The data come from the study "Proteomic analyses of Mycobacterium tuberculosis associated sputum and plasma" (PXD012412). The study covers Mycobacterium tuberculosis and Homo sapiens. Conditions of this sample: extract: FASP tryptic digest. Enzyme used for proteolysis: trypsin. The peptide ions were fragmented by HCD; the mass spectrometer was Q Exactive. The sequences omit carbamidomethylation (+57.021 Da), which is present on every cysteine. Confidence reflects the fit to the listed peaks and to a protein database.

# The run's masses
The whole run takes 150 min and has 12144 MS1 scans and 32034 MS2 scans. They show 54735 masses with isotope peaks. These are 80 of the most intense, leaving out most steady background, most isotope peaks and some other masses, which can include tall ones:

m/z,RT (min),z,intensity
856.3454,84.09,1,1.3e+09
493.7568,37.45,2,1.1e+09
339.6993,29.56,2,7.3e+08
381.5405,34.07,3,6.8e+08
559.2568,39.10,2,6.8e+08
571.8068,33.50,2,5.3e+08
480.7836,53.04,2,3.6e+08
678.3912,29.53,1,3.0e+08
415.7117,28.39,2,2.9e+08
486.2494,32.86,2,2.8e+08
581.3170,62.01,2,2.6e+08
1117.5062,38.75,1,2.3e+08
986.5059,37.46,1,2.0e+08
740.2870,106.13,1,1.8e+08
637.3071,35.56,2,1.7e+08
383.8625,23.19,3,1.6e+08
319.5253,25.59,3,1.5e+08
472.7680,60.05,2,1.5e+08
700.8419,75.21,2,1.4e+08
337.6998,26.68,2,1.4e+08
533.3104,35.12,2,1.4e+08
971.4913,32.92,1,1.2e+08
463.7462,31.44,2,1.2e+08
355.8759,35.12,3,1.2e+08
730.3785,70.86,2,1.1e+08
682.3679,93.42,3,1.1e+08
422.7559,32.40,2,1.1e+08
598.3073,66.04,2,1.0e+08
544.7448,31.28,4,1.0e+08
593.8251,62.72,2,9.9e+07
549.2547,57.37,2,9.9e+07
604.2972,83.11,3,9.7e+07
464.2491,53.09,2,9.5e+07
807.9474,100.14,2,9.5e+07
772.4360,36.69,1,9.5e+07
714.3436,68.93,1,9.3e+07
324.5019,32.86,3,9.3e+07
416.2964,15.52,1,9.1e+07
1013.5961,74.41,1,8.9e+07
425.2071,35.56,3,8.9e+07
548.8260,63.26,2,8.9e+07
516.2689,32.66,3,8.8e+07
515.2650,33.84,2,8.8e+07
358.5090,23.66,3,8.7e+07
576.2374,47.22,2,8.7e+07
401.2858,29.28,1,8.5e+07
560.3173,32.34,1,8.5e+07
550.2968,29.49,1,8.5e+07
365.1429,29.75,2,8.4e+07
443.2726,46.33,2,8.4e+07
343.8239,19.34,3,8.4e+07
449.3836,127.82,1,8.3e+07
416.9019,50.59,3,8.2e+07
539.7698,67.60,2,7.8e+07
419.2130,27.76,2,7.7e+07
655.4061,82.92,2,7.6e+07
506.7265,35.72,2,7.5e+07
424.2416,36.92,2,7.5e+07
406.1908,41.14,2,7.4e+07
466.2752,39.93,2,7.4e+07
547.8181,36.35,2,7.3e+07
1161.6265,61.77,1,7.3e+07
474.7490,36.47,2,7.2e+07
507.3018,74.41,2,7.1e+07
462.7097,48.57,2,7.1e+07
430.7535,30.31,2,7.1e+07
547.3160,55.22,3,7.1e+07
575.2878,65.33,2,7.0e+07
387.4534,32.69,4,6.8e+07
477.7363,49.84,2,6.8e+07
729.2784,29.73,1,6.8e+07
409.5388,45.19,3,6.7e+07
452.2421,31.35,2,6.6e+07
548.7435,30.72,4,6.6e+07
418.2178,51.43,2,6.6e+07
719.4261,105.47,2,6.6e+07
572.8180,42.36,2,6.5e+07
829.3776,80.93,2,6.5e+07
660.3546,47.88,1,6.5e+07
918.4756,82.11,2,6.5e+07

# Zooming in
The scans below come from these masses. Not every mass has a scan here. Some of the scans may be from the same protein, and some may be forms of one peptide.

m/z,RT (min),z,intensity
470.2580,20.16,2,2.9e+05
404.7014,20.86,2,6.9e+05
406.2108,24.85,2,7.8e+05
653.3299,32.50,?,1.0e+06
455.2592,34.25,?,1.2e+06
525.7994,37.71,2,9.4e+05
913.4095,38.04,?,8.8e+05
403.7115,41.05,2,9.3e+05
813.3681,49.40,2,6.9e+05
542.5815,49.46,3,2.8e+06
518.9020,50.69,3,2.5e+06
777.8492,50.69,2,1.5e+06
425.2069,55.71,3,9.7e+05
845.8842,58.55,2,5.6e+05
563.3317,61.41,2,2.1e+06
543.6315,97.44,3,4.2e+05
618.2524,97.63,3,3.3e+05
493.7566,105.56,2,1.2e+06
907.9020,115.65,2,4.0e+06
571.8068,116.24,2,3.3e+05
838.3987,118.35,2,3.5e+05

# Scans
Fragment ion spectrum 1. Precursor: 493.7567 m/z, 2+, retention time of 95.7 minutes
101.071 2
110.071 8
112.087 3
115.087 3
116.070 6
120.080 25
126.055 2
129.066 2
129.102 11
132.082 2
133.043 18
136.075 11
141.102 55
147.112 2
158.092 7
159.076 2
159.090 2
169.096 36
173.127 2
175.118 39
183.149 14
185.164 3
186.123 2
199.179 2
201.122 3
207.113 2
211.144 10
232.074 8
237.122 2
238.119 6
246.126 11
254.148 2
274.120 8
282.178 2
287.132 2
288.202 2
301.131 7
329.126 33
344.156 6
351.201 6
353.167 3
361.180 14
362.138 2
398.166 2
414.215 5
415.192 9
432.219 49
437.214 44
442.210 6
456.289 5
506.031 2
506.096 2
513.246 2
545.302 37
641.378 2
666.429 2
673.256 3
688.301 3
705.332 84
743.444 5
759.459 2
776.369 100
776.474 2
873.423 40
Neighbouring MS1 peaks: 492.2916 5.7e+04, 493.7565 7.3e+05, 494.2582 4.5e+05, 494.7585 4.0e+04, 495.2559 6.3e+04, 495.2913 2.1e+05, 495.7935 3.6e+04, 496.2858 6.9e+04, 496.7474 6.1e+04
Candidate: IPACIAGER (secure)
Protein: Neutrophil defensin 1 (DEFA1, P59665) (or a close relative)
Peak annotations:
| m/z | ion |
|---|---|
| 776.369 | y7 |
| 705.332 | y6 |
| 141.102 | internal-PA-CO |
| 432.219 | y4 |
| 437.214 | y8++ |
| 873.423 | y8 |
| 175.118 | y1 |
| 545.302 | y5 |
| 169.096 | internal-PA |
| 329.126 | internal-PAC |
| 133.043 | Imm-C(cam) |
| 361.180 | y3 |
| 183.149 | a2 |
| 246.126 | internal-CI-CO |
| 211.144 | b2 |
| 415.192 | y4-NH3 |
| 274.120 | internal-CI |
| 232.074 | internal-AC |
| 158.092 | y1-NH3 |
| 344.156 | y3-NH3 |
| 442.210 | b4 |
| 414.215 | a4 |
| 688.301 | y6-NH3 |
| 112.087 | Imm-R-NH3 |
| 353.167 | y6++ |
| 513.246 | internal-PACIA |
| 129.066 | internal-AG |
| 282.178 | b3 |
| 101.071 | internal-AG-CO |
| 287.132 | y2-NH3 |

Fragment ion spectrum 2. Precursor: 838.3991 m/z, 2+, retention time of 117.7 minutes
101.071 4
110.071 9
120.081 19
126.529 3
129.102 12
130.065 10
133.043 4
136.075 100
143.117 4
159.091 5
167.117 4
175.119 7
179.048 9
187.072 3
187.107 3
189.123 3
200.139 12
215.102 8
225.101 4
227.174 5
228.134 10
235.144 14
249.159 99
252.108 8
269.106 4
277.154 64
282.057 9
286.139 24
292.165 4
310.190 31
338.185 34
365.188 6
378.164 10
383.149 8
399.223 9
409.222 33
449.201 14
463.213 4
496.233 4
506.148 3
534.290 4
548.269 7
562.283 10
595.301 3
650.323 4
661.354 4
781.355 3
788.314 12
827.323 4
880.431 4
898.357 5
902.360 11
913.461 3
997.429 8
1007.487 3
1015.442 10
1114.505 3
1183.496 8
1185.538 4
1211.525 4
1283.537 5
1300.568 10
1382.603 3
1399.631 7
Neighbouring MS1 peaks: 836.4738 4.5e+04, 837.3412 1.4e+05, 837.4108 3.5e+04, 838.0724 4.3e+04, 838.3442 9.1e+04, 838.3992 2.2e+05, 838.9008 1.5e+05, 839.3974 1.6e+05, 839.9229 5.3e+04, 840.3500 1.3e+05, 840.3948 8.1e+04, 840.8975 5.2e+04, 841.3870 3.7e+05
Candidate: IYVDAVINHMCGNAV (secure)
Protein: Alpha-amylase 1A (AMY1A, P0DUB6) (or a close relative)
Peak annotations:
| m/z | ion |
|---|---|
| 136.075 | Imm-Y |
| 249.159 | a2 |
| 277.154 | b2 |
| 286.139 | y3-NH3 |
| 449.201 | internal-YVDA |
| 788.314 | y7 |
| 200.139 | internal-IN-CO |
| 902.360 | y8 |
| 378.164 | internal-YVD |
| 562.283 | b5 |
| 228.134 | internal-IN |
| 1015.442 | y9 |
| 1300.568 | y12 |
| 110.071 | Imm-H |
| 399.223 | internal-DAVI |
| 215.102 | internal-VD |
| 252.108 | internal-NH |
| 383.149 | internal-NHM |
| 1399.631 | y13 |
| 365.188 | internal-INH |
| 1283.537 | y12-NH3 |
| 1185.538 | y11 |
| 496.233 | internal-INHM |
| 133.043 | Imm-C(cam) |
| 661.354 | b6 |
| 534.290 | a5 |
| 269.106 | internal-HM |
| 187.107 | internal-VD-CO |
| 187.072 | internal-DA |
| 189.123 | y2 |
| 1382.603 | y13-NH3 |
| 1114.505 | y10 |

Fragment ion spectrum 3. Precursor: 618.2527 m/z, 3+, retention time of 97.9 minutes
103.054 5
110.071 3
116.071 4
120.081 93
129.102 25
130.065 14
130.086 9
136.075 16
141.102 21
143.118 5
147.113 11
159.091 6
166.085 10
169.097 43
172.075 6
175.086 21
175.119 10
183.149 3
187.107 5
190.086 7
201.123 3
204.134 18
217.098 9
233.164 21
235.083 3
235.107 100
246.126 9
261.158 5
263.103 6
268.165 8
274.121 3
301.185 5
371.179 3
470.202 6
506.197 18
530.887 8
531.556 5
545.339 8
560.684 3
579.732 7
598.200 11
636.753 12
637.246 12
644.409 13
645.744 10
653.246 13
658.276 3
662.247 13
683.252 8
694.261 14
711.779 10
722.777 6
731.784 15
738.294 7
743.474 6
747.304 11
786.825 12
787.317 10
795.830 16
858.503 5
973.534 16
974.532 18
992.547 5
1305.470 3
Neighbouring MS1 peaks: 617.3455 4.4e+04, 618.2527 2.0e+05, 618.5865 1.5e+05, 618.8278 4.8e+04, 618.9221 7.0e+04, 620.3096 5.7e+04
Candidate: DFPAVPYSGWDFNDGK with a calcium ion in place of two protons (+37.947 Da); the site is not settled (uncertain)
Protein: Alpha-amylase 1A (AMY1A, P0DUB6) (or a close relative), if the peptide is right
Peak annotations:
| m/z | ion |
|---|---|
| 235.107 | a2 |
| 120.081 | Imm-F |
| 169.097 | internal-PA |
| 129.102 | y1-H2O |
| 141.102 | internal-PA-CO |
| 204.134 | y2 |
| 795.830 | y14++ |
| 136.075 | Imm-Y |
| 662.247 | y11++ |
| 653.246 | y11-H2O++ |
| 786.825 | y14-H2O++ |
| 747.304 | y13++ |
| 147.113 | y1 |
| 711.779 | y12++ |
| 787.317 | y14-NH3++ |
| 130.086 | y1-NH3 |
| 268.165 | internal-PAV |
| 530.887 | y14+++ |
| 738.294 | y13-H2O++ |
| 263.103 | b2 |
| 159.091 | Imm-W |
| 187.107 | y2-NH3 |

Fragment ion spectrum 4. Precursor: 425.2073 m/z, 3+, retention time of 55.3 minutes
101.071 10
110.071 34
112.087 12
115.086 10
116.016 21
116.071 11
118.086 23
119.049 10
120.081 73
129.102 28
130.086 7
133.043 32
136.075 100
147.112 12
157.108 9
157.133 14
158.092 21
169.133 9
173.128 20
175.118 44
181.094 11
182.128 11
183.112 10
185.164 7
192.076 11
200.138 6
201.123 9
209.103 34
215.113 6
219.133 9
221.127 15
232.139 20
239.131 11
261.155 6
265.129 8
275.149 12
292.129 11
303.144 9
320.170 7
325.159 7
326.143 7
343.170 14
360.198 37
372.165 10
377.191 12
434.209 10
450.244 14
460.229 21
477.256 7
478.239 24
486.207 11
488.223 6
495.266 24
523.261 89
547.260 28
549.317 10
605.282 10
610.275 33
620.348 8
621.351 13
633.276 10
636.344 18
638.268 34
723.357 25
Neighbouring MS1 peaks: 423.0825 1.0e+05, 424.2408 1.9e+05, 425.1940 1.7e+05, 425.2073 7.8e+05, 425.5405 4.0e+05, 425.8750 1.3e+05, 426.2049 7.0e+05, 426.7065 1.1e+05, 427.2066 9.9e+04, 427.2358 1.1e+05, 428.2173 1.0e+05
Candidate: RYGTCIYQGR (secure)
Protein: Neutrophil defensin 1 (DEFA1, P59665) (or a close relative)
Peak annotations:
| m/z | ion |
|---|---|
| 136.075 | Imm-Y |
| 523.261 | y4 |
| 175.118 | y1 |
| 360.198 | y3 |
| 638.268 | b5 |
| 610.275 | a5 |
| 133.043 | Imm-C(cam) |
| 478.239 | b4 |
| 158.092 | y1-NH3 |
| 460.229 | b4-H2O |
| 232.139 | y2 |
| 636.344 | y5 |
| 343.170 | y3-NH3 |
| 450.244 | a4 |
| 112.087 | Imm-R-NH3 |
| 377.191 | b3 |
| 101.071 | Imm-Q |
| 303.144 | b2-NH3 |
| 157.108 | y1-H2O |
| 320.170 | b2 |
| 215.113 | y2-NH3 |

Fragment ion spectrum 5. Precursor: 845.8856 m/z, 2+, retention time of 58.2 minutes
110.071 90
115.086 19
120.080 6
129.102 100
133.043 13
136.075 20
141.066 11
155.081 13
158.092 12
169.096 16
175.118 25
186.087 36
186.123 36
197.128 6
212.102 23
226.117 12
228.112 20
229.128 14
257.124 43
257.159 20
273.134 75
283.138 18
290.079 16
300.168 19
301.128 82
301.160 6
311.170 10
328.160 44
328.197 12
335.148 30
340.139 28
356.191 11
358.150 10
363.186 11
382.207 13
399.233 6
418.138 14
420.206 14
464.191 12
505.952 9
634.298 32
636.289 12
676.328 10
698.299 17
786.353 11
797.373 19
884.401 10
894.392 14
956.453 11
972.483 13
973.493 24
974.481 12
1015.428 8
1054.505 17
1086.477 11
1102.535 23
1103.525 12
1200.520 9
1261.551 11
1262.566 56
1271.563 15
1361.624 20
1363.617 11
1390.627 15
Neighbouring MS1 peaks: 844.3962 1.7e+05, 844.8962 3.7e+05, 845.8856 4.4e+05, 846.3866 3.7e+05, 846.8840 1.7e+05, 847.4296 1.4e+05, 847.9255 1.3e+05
Candidate: HYGPGWVSMANAGKDT (secure)
Protein: Peptidyl-prolyl cis-trans isomerase B (PPIB, P23284)
Peak annotations:
| m/z | ion |
|---|---|
| 110.071 | Imm-H |
| 301.128 | b2 |
| 273.134 | a2 |
| 257.124 | internal-ANA |
| 340.139 | b3-H2O |
| 212.102 | internal-GPG |
| 136.075 | Imm-Y |
| 257.159 | internal-AGK |
| 797.373 | b7 |
| 698.299 | b6 |
| 1390.627 | y14 |
| 1271.563 | b12 |
| 894.392 | y9 |
| 420.206 | y4 |
| 636.289 | b12++ |
| 786.353 | b15++ |
| 363.186 | y3 |
| 1086.477 | b10 |
| 358.150 | b3 |
| 884.401 | b8 |
| 676.328 | y7 |
| 1200.520 | b11 |
| 1015.428 | b9 |

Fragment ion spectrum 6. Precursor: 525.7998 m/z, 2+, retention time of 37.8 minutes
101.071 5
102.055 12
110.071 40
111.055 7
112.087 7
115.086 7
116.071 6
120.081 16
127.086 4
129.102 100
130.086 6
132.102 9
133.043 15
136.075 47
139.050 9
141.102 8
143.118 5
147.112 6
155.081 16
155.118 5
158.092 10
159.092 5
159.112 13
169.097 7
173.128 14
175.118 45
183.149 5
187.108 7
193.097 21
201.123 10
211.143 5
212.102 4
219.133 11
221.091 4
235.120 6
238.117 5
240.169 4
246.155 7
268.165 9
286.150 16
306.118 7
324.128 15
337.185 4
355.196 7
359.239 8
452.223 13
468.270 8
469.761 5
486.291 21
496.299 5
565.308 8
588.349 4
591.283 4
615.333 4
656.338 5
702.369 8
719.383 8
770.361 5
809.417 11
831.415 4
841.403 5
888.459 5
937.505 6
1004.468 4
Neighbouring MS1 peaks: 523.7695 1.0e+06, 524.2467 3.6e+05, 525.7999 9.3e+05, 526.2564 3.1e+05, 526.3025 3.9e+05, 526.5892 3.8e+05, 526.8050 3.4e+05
Candidate: IKGEHPGLSI (favoured)
Protein: High mobility group protein B1 (HMGB1, P09429) (or a close relative), if the peptide is right
Peak annotations:
| m/z | ion |
|---|---|
| 110.071 | Imm-H |
| 486.291 | y5 |
| 102.055 | Imm-E |
| 809.417 | y8 |
| 219.133 | y2 |
| 201.123 | y2-H2O |
| 132.102 | y1 |
| 565.308 | b5 |
| 719.383 | b7 |
| 937.505 | y9 |

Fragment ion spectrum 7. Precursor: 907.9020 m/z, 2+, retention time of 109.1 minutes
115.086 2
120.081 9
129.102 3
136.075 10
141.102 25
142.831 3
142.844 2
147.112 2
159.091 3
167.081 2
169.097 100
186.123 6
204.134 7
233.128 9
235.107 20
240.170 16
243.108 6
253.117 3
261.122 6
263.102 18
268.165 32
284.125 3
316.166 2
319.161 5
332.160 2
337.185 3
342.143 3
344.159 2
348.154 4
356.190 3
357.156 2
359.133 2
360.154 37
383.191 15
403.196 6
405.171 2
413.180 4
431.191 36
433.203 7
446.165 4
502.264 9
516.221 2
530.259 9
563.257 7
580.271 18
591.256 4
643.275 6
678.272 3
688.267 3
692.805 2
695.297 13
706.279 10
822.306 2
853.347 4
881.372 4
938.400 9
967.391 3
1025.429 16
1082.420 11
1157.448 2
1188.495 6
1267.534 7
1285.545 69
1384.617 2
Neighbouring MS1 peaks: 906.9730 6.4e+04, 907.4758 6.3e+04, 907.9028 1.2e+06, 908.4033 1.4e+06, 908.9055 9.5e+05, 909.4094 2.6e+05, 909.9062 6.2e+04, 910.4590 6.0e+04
Candidate: DFPAVPYSGWDFNDGK (secure)
Protein: Alpha-amylase 1A (AMY1A, P0DUB6) (or a close relative)
Peak annotations:
| m/z | ion |
|---|---|
| 169.097 | internal-PA |
| 1285.545 | y11 |
| 360.154 | b3 |
| 431.191 | b4 |
| 268.165 | internal-PAV |
| 141.102 | internal-PA-CO |
| 235.107 | a2 |
| 263.102 | b2 |
| 580.271 | y5 |
| 1025.429 | y9 |
| 695.297 | y6 |
| 706.279 | internal-PYSGWD |
| 136.075 | Imm-Y |
| 530.259 | b5 |
| 233.128 | internal-PY-CO |
| 502.264 | a5 |
| 938.400 | y8 |
| 120.081 | Imm-F |
| 204.134 | y2 |
| 433.203 | y4 |
| 1267.534 | y11-H2O |
| 643.275 | y11++ |
| 403.196 | a4 |
| 1188.495 | y10 |
| 186.123 | y2-H2O |
| 261.122 | internal-PY |
| 319.161 | y3 |
| 348.154 | internal-PYS |
| 591.256 | internal-PYSGW |
| 413.180 | b4-H2O |
| 881.372 | y7 |
| 446.165 | internal-SGWD |
| 159.091 | Imm-W |
| 342.143 | b3-H2O |
| 129.102 | y1-H2O |
| 678.272 | y6-NH3 |
| 1384.617 | y12 |
| 332.160 | a3 |
| 359.133 | internal-GWD |
| 692.805 | y12++ |
| 147.112 | y1 |
| 316.166 | internal-FPA |

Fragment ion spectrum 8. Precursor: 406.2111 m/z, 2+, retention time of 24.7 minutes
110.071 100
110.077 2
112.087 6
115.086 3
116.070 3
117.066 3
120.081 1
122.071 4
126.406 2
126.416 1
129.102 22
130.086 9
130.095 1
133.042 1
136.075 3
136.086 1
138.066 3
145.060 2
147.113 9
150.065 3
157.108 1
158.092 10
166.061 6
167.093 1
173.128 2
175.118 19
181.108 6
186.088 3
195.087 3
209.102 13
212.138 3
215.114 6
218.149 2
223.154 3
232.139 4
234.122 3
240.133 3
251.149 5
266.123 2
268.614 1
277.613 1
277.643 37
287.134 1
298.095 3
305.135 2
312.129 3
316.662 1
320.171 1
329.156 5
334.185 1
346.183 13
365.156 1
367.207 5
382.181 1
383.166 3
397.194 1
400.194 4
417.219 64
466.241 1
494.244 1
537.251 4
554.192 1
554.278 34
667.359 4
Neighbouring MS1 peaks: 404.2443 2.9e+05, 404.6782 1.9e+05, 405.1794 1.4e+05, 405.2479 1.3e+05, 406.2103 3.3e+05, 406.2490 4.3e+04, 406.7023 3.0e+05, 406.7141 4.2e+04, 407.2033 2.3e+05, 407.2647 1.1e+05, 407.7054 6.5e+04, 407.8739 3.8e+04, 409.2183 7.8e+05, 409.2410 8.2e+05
Candidate: GSLHANGR (secure)
Protein: Ceruloplasmin (CP, P00450)
Peak annotations:
| m/z | ion |
|---|---|
| 110.071 | Imm-H |
| 417.219 | y4 |
| 277.643 | y5++ |
| 554.278 | y5 |
| 175.118 | y1 |
| 346.183 | y3 |
| 209.102 | internal-HA |
| 158.092 | y1-NH3 |
| 181.108 | internal-HA-CO |
| 215.114 | y2-NH3 |
| 112.087 | Imm-R-NH3 |
| 251.149 | internal-LH |
| 329.156 | y3-NH3 |
| 667.359 | y6 |
| 537.251 | y5-NH3 |
| 400.194 | y4-NH3 |
| 232.139 | y2 |
| 117.066 | a2 |
| 240.133 | b3-H2O |
| 223.154 | internal-LH-CO |
| 186.088 | internal-AN |
| 145.060 | b2 |
| 334.185 | y6++ |
| 466.241 | b5 |
| 157.108 | y1-H2O |

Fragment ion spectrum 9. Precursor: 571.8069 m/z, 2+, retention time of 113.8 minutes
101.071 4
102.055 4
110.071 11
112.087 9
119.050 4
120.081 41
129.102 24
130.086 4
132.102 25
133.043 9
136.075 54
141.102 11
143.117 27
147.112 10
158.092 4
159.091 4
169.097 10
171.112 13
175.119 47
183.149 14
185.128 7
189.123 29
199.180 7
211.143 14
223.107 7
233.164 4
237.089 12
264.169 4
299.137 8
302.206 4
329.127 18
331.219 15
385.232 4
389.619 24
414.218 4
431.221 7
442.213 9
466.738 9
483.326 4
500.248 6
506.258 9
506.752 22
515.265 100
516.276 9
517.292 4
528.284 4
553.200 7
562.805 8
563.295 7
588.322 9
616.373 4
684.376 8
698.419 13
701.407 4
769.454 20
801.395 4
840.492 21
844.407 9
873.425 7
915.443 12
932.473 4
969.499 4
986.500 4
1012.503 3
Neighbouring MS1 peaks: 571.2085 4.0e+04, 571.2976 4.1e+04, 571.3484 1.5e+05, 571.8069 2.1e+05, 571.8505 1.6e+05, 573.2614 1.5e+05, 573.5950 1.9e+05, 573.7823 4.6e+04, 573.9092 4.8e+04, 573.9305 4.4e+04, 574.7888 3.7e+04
Relative to scan 1, this peptide measures about 156.10 Da heavier. The peaks in common include that scan's b2, b4 and y1. Shifted by that mass, divided by the ion's charge: scan 1's y4 to 588.322 (y5 here), y5 to 701.407 (y6 here), y6++ to 431.221 (y7++ here), y7 to 932.473 (y8 here), y8++ to 515.265 (y9++ here).
Candidate: IPACIAGERR (secure)
Protein: Neutrophil defensin 1 (DEFA1, P59665) (or a close relative)
Peak annotations:
| m/z | ion |
|---|---|
| 515.265 | y9++ |
| 175.119 | y1 |
| 506.752 | y9-NH3++ |
| 329.127 | internal-PAC |
| 331.219 | y2 |
| 183.149 | a2 |
| 211.143 | b2 |
| 915.443 | y8-NH3 |
| 141.102 | internal-PA-CO |
| 169.097 | internal-PA |
| 844.407 | y7-NH3 |
| 588.322 | y5 |
| 506.258 | y9-H2O++ |
| 442.213 | b4 |
| 112.087 | Imm-R-NH3 |
| 466.738 | y8++ |
| 133.043 | Imm-C(cam) |
| 684.376 | y6-NH3 |
| 562.805 | precursor-H2O++ |
| 563.295 | precursor-NH3++ |
| 185.128 | internal-IA |
| 431.221 | y7++ |
| 102.055 | Imm-E |
| 414.218 | a4 |
| 701.407 | y6 |
| 158.092 | y1-NH3 |
| 932.473 | y8 |
| 264.169 | b3-H2O |
| 1012.503 | y9-NH3 |
Looks chimeric with: KLVAASQAALGL/2 at m/z 571.35, with y1 132.102, y2 189.123, y3 302.206, b5 483.326, b7 698.419, b8 769.454, b9 840.492

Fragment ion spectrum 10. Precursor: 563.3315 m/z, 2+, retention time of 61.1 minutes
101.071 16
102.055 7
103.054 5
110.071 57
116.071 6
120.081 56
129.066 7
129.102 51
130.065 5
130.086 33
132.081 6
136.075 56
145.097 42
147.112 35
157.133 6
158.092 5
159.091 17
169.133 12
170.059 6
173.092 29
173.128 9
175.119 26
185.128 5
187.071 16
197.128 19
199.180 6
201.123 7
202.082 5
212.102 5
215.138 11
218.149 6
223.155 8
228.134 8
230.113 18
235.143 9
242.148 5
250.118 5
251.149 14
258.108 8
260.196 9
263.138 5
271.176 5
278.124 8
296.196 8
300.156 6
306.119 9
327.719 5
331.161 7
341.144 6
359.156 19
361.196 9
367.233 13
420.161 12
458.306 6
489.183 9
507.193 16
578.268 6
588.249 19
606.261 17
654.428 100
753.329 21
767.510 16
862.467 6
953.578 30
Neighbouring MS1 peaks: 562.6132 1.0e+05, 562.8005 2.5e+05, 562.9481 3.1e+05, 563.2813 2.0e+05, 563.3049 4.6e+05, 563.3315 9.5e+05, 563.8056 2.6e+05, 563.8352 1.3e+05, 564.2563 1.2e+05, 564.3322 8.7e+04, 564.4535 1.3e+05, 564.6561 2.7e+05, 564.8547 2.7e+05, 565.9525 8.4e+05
Candidate: TAGEIPVVAIR (secure)
Protein: Protein disulfide-isomerase A3 (PDIA3, P30101)
Peak annotations:
| m/z | ion |
|---|---|
| 654.428 | y6 |
| 145.097 | a2 |
| 953.578 | y9 |
| 173.092 | b2 |
| 175.119 | y1 |
| 359.156 | b4 |
| 230.113 | b3 |
| 767.510 | y7 |
| 367.233 | internal-PVVA |
| 296.196 | internal-PVV |
| 258.108 | internal-AGE |
| 331.161 | a4 |
| 102.055 | Imm-E |
| 458.306 | y4 |
| 300.156 | internal-GEI |
| 341.144 | b4-H2O |
| 327.719 | y6++ |
| 158.092 | y1-NH3 |
| 271.176 | y2-NH3 |
| 212.102 | b3-H2O |

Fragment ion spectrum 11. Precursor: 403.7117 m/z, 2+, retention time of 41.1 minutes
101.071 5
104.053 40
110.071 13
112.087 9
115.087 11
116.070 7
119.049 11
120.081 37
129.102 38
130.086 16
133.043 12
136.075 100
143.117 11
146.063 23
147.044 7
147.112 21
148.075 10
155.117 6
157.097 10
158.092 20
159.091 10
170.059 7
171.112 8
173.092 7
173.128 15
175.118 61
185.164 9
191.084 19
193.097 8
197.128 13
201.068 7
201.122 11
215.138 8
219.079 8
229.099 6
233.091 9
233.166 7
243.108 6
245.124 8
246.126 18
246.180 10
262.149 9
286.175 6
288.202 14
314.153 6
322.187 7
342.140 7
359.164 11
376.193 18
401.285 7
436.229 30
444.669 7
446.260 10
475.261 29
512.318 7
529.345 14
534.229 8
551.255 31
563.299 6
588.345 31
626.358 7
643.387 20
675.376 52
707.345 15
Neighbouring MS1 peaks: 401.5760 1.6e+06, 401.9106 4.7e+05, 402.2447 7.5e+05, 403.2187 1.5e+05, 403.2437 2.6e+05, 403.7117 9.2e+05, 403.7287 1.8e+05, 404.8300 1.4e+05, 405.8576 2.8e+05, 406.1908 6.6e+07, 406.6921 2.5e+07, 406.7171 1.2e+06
Candidate: MSLVNSR (secure)
Protein: Cystatin-S (CST4, P01036) (or a close relative)
Peak annotations:
| m/z | ion |
|---|---|
| 175.118 | y1 |
| 675.376 | y6 |
| 104.053 | Imm-M |
| 588.345 | y5 |
| 475.261 | y4 |
| 158.092 | y1-NH3 |
| 191.084 | a2 |
| 376.193 | y3 |
| 359.164 | y3-NH3 |
| 112.087 | Imm-R-NH3 |
| 262.149 | y2 |
| 219.079 | b2 |
| 245.124 | y2-NH3 |
| 201.068 | b2-H2O |
| 314.153 | b3-H2O |

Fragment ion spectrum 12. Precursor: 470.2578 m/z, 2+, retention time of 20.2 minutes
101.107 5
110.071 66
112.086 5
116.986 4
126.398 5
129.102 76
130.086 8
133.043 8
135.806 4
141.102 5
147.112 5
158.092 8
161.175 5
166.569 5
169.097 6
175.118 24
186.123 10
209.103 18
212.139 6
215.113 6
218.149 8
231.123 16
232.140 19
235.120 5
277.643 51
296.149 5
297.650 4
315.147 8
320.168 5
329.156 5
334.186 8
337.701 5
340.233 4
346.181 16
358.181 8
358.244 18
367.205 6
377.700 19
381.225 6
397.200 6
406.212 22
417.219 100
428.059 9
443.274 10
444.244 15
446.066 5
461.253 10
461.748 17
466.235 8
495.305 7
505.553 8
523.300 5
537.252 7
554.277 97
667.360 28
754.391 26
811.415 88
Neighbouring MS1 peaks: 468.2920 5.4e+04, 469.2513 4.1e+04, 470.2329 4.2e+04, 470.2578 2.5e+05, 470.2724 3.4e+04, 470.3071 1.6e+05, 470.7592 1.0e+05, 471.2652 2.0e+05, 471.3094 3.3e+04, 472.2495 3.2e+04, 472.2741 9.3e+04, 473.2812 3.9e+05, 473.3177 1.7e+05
Compared with scan 8, this peptide measures about 128.09 Da heavier. The peaks in common include scan 8's y1, y2, y3, y4, y5, y5++, y6 and y6++.
Candidate: KGSLHANGR (secure)
Protein: Ceruloplasmin (CP, P00450)
Peak annotations:
| m/z | ion |
|---|---|
| 417.219 | y4 |
| 554.277 | y5 |
| 811.415 | y8 |
| 110.071 | Imm-H |
| 277.643 | y5++ |
| 667.360 | y6 |
| 754.391 | y7 |
| 175.118 | y1 |
| 406.212 | y8++ |
| 377.700 | y7++ |
| 232.140 | y2 |
| 209.103 | internal-HA |
| 461.748 | precursor-NH3++ |
| 346.181 | y3 |
| 186.123 | b2 |
| 461.253 | precursor-H2O++ |
| 158.092 | y1-NH3 |
| 334.186 | y6++ |
| 495.305 | a5 |
| 537.252 | y5-NH3 |
| 397.200 | y8-H2O++ |
| 169.097 | b2-NH3 |
| 215.113 | y2-NH3 |
| 112.086 | Imm-R-NH3 |
| 329.156 | y3-NH3 |
| 523.300 | b5 |
| 101.107 | a1 |

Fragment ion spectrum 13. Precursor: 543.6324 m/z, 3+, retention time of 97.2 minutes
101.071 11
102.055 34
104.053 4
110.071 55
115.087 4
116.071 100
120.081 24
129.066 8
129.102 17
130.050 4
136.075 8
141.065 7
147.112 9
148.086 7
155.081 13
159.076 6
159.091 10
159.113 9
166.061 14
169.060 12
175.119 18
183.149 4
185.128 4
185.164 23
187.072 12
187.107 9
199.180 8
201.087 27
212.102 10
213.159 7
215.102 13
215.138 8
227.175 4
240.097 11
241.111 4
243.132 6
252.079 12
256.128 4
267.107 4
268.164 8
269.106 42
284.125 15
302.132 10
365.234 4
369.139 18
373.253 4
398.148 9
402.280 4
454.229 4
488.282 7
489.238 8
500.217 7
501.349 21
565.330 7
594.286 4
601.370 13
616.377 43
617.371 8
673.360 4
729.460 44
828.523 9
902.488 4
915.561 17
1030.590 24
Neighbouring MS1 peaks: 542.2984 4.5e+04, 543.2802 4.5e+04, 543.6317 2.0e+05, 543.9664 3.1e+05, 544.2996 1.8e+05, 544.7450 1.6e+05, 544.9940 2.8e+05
Candidate: EGAELVDSVLDVVRK (secure)
Protein: Tubulin beta-4B chain (TUBB4B, P68371) (or a close relative)
Peak annotations:
| m/z | ion |
|---|---|
| 729.460 | y6 |
| 616.377 | y5 |
| 102.055 | a1 |
| 1030.590 | y9 |
| 501.349 | y4 |
| 369.139 | b4-H2O |
| 915.561 | y8 |
| 129.102 | y1-H2O |
| 284.125 | internal-VDS-H2O |
| 187.072 | b2 |
| 169.060 | b2-H2O |
| 240.097 | b3-H2O |
| 302.132 | internal-VDS |
| 828.523 | y7 |
| 147.112 | y1 |
| 565.330 | y10++ |
| 159.076 | a2 |
| 365.234 | y6++ |
| 402.280 | y3 |

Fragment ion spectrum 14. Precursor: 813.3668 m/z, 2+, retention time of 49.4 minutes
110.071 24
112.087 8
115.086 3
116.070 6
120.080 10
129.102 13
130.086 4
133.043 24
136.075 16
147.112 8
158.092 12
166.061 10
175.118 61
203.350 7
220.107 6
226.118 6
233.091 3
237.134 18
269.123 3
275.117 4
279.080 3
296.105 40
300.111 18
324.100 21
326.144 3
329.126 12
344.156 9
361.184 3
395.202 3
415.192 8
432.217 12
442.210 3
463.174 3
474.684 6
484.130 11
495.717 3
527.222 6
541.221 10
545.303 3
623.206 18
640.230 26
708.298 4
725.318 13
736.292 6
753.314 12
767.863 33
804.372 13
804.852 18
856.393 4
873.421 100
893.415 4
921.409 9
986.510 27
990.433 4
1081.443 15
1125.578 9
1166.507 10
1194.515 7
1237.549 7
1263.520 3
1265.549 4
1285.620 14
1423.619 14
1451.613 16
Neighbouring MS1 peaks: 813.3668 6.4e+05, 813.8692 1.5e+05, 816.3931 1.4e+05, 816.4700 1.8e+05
Compared with scan 1, the neutral mass is about 639.22 Da heavier. Shared peaks include that scan's y1, y3, y4, y5 and y8. Shifted by that mass: that scan's b3 to 921.409 (b7 here), b4 to 1081.443 (b8 here).
Candidate: CYCRIPACIAGER (secure)
Protein: Neutrophil defensin 1 (DEFA1, P59665) (or a close relative)
Peak annotations:
| m/z | ion |
|---|---|
| 873.421 | y8 |
| 175.118 | y1 |
| 296.105 | a2 |
| 986.510 | y9 |
| 640.230 | b4 |
| 133.043 | a1 |
| 324.100 | b2 |
| 623.206 | b4-NH3 |
| 804.852 | precursor-NH3++ |
| 136.075 | Imm-Y |
| 1451.613 | b12 |
| 1081.443 | b8 |
| 1285.620 | y11-NH3 |
| 1423.619 | a12 |
| 804.372 | precursor-H2O++ |
| 725.318 | a5 |
| 753.314 | b5 |
| 158.092 | y1-NH3 |
| 432.217 | y4 |
| 329.126 | internal-PAC |
| 484.130 | b3 |
| 541.221 | b8++ |
| 344.156 | y3-NH3 |
| 1125.578 | y10-NH3 |
| 921.409 | b7 |
| 112.087 | Imm-R-NH3 |
| 415.192 | y4-NH3 |
| 1194.515 | b9 |
| 736.292 | b5-NH3 |
| 1265.549 | b10 |
| 893.415 | a7 |
| 856.393 | y8-NH3 |
| 361.184 | y3 |
| 545.303 | y5 |
| 442.210 | internal-IPAC |

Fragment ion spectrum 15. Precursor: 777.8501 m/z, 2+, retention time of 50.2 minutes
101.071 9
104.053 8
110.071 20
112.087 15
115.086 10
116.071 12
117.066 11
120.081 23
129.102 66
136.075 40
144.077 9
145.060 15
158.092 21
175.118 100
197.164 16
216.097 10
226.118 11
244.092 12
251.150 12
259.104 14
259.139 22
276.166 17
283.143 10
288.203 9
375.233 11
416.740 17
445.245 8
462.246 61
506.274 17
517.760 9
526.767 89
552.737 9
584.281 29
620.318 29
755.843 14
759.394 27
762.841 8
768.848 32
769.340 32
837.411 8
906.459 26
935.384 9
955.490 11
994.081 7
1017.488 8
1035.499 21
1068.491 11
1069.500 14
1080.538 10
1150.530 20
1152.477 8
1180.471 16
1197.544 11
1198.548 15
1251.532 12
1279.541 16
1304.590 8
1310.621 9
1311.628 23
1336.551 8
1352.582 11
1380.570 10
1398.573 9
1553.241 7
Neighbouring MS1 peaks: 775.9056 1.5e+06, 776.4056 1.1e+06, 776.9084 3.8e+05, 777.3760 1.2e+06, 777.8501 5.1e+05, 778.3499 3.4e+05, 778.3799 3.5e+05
Candidate: SGNEDEFRNMVTR (secure)
Protein: Alpha-amylase 1A (AMY1A, P0DUB6) (or a close relative)
Peak annotations:
| m/z | ion |
|---|---|
| 175.118 | y1 |
| 526.767 | y8++ |
| 462.246 | y7++ |
| 769.340 | precursor-NH3++ |
| 768.848 | precursor-H2O++ |
| 620.318 | y5 |
| 584.281 | y9++ |
| 759.394 | y6-NH3 |
| 906.459 | y7-NH3 |
| 120.081 | Imm-F |
| 259.139 | y2-NH3 |
| 158.092 | y1-NH3 |
| 1035.499 | y8-NH3 |
| 1150.530 | y9-NH3 |
| 276.166 | y2 |
| 506.274 | y4 |
| 1279.541 | b11 |
| 1180.471 | b10 |
| 145.060 | b2 |
| 112.087 | Imm-R-NH3 |
| 259.104 | b3 |
| 1251.532 | a11 |
| 244.092 | internal-NE |
| 117.066 | a2 |
| 375.233 | y3 |
| 1352.582 | a12 |
| 216.097 | internal-NE-CO |
| 1380.570 | b12 |
| 935.384 | b8 |
| 517.760 | y8-H2O++ |
| 1152.477 | a10 |
| 104.053 | Imm-M |

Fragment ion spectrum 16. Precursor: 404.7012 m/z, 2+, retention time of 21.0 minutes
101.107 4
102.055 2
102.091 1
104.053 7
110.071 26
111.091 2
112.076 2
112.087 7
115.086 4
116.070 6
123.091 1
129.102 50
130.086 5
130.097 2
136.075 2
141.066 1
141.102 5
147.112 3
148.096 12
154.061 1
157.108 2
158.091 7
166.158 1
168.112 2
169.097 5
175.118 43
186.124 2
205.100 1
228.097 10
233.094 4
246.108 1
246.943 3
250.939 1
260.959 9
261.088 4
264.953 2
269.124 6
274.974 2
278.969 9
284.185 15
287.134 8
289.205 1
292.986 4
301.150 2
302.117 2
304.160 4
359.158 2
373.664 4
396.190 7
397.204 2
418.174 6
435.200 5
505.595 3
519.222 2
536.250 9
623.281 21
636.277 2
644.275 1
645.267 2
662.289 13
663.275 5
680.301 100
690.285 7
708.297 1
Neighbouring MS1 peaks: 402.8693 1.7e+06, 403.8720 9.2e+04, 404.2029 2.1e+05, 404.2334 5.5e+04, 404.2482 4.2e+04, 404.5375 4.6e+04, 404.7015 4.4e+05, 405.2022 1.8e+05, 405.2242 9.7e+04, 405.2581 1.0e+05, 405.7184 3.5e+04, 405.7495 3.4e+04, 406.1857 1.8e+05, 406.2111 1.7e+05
Candidate: KGSTMER (secure)
Protein: Cytochrome b-245 light chain (CYBA, P13498)
Peak annotations:
| m/z | ion |
|---|---|
| 680.301 | y6 |
| 175.118 | y1 |
| 623.281 | y5 |
| 662.289 | y6-H2O |
| 228.097 | internal-GST-H2O |
| 536.250 | y4 |
| 287.134 | y2-NH3 |
| 396.190 | precursor-NH3++ |
| 112.087 | Imm-R-NH3 |
| 104.053 | Imm-M |
| 158.091 | y1-NH3 |
| 418.174 | y3-NH3 |
| 169.097 | b2-NH3 |
| 663.275 | y6-NH3 |
| 435.200 | y3 |
| 304.160 | y2 |
| 261.088 | internal-ME |
| 233.094 | internal-TM |
| 101.107 | a1 |
| 168.112 | b2-H2O |
| 186.124 | b2 |
| 157.108 | y1-H2O |
| 102.055 | Imm-E |
| 519.222 | y4-NH3 |
| 246.108 | internal-GST |
| 205.100 | internal-TM-CO |

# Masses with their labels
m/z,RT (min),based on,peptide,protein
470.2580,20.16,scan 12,KGSLHANGR,CP
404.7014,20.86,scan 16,KGSTMER,CYBA
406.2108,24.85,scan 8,GSLHANGR,CP
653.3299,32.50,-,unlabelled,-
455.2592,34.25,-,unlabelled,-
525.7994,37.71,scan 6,IKGEHPGLSI (uncertain),"HMGB1 (or a close relative), if the peptide is right"
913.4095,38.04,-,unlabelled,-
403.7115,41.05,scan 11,MSLVNSR,CST4 (or a close relative)
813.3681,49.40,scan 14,CYCRIPACIAGER,DEFA1 (or a close relative)
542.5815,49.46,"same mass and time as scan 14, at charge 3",CYCRIPACIAGER,DEFA1 (or a close relative)
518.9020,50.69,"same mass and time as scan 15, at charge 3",SGNEDEFRNMVTR,AMY1A (or a close relative)
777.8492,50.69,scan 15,SGNEDEFRNMVTR,AMY1A (or a close relative)
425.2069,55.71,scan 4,RYGTCIYQGR,DEFA1 (or a close relative)
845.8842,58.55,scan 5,HYGPGWVSMANAGKDT,PPIB
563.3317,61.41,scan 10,TAGEIPVVAIR,PDIA3
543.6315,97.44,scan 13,EGAELVDSVLDVVRK,TUBB4B (or a close relative)
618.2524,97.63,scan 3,DFPAVPYSGWDFNDGK + a calcium ion in place of two protons (+37.947 Da) (site open) (only a guess),"AMY1A (or a close relative), if the peptide is right"
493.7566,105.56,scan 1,IPACIAGER,DEFA1 (or a close relative)
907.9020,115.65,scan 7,DFPAVPYSGWDFNDGK,AMY1A (or a close relative)
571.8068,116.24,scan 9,IPACIAGERR,DEFA1 (or a close relative)
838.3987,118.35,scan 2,IYVDAVINHMCGNAV,AMY1A (or a close relative)

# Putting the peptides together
- Scans 1, 4, 9 and 14: 4 peptides of Neutrophil defensin 1 (DEFA1, P59665). These scans cover residues 66-88 of its 94 residues. Each could also come from a close relative.
- Scans 2, 7 and 15: 3 peptides of Alpha-amylase 1A (AMY1A, P0DUB6). These scans cover residues 88-100, 108-122 and 140-155 of its 511 residues. Each could also come from a close relative. Scan 3 may belong here too.
- Scans 8 and 12: 2 peptides of Ceruloplasmin (CP, P00450). These scans cover residues 562-570 of its 1065 residues.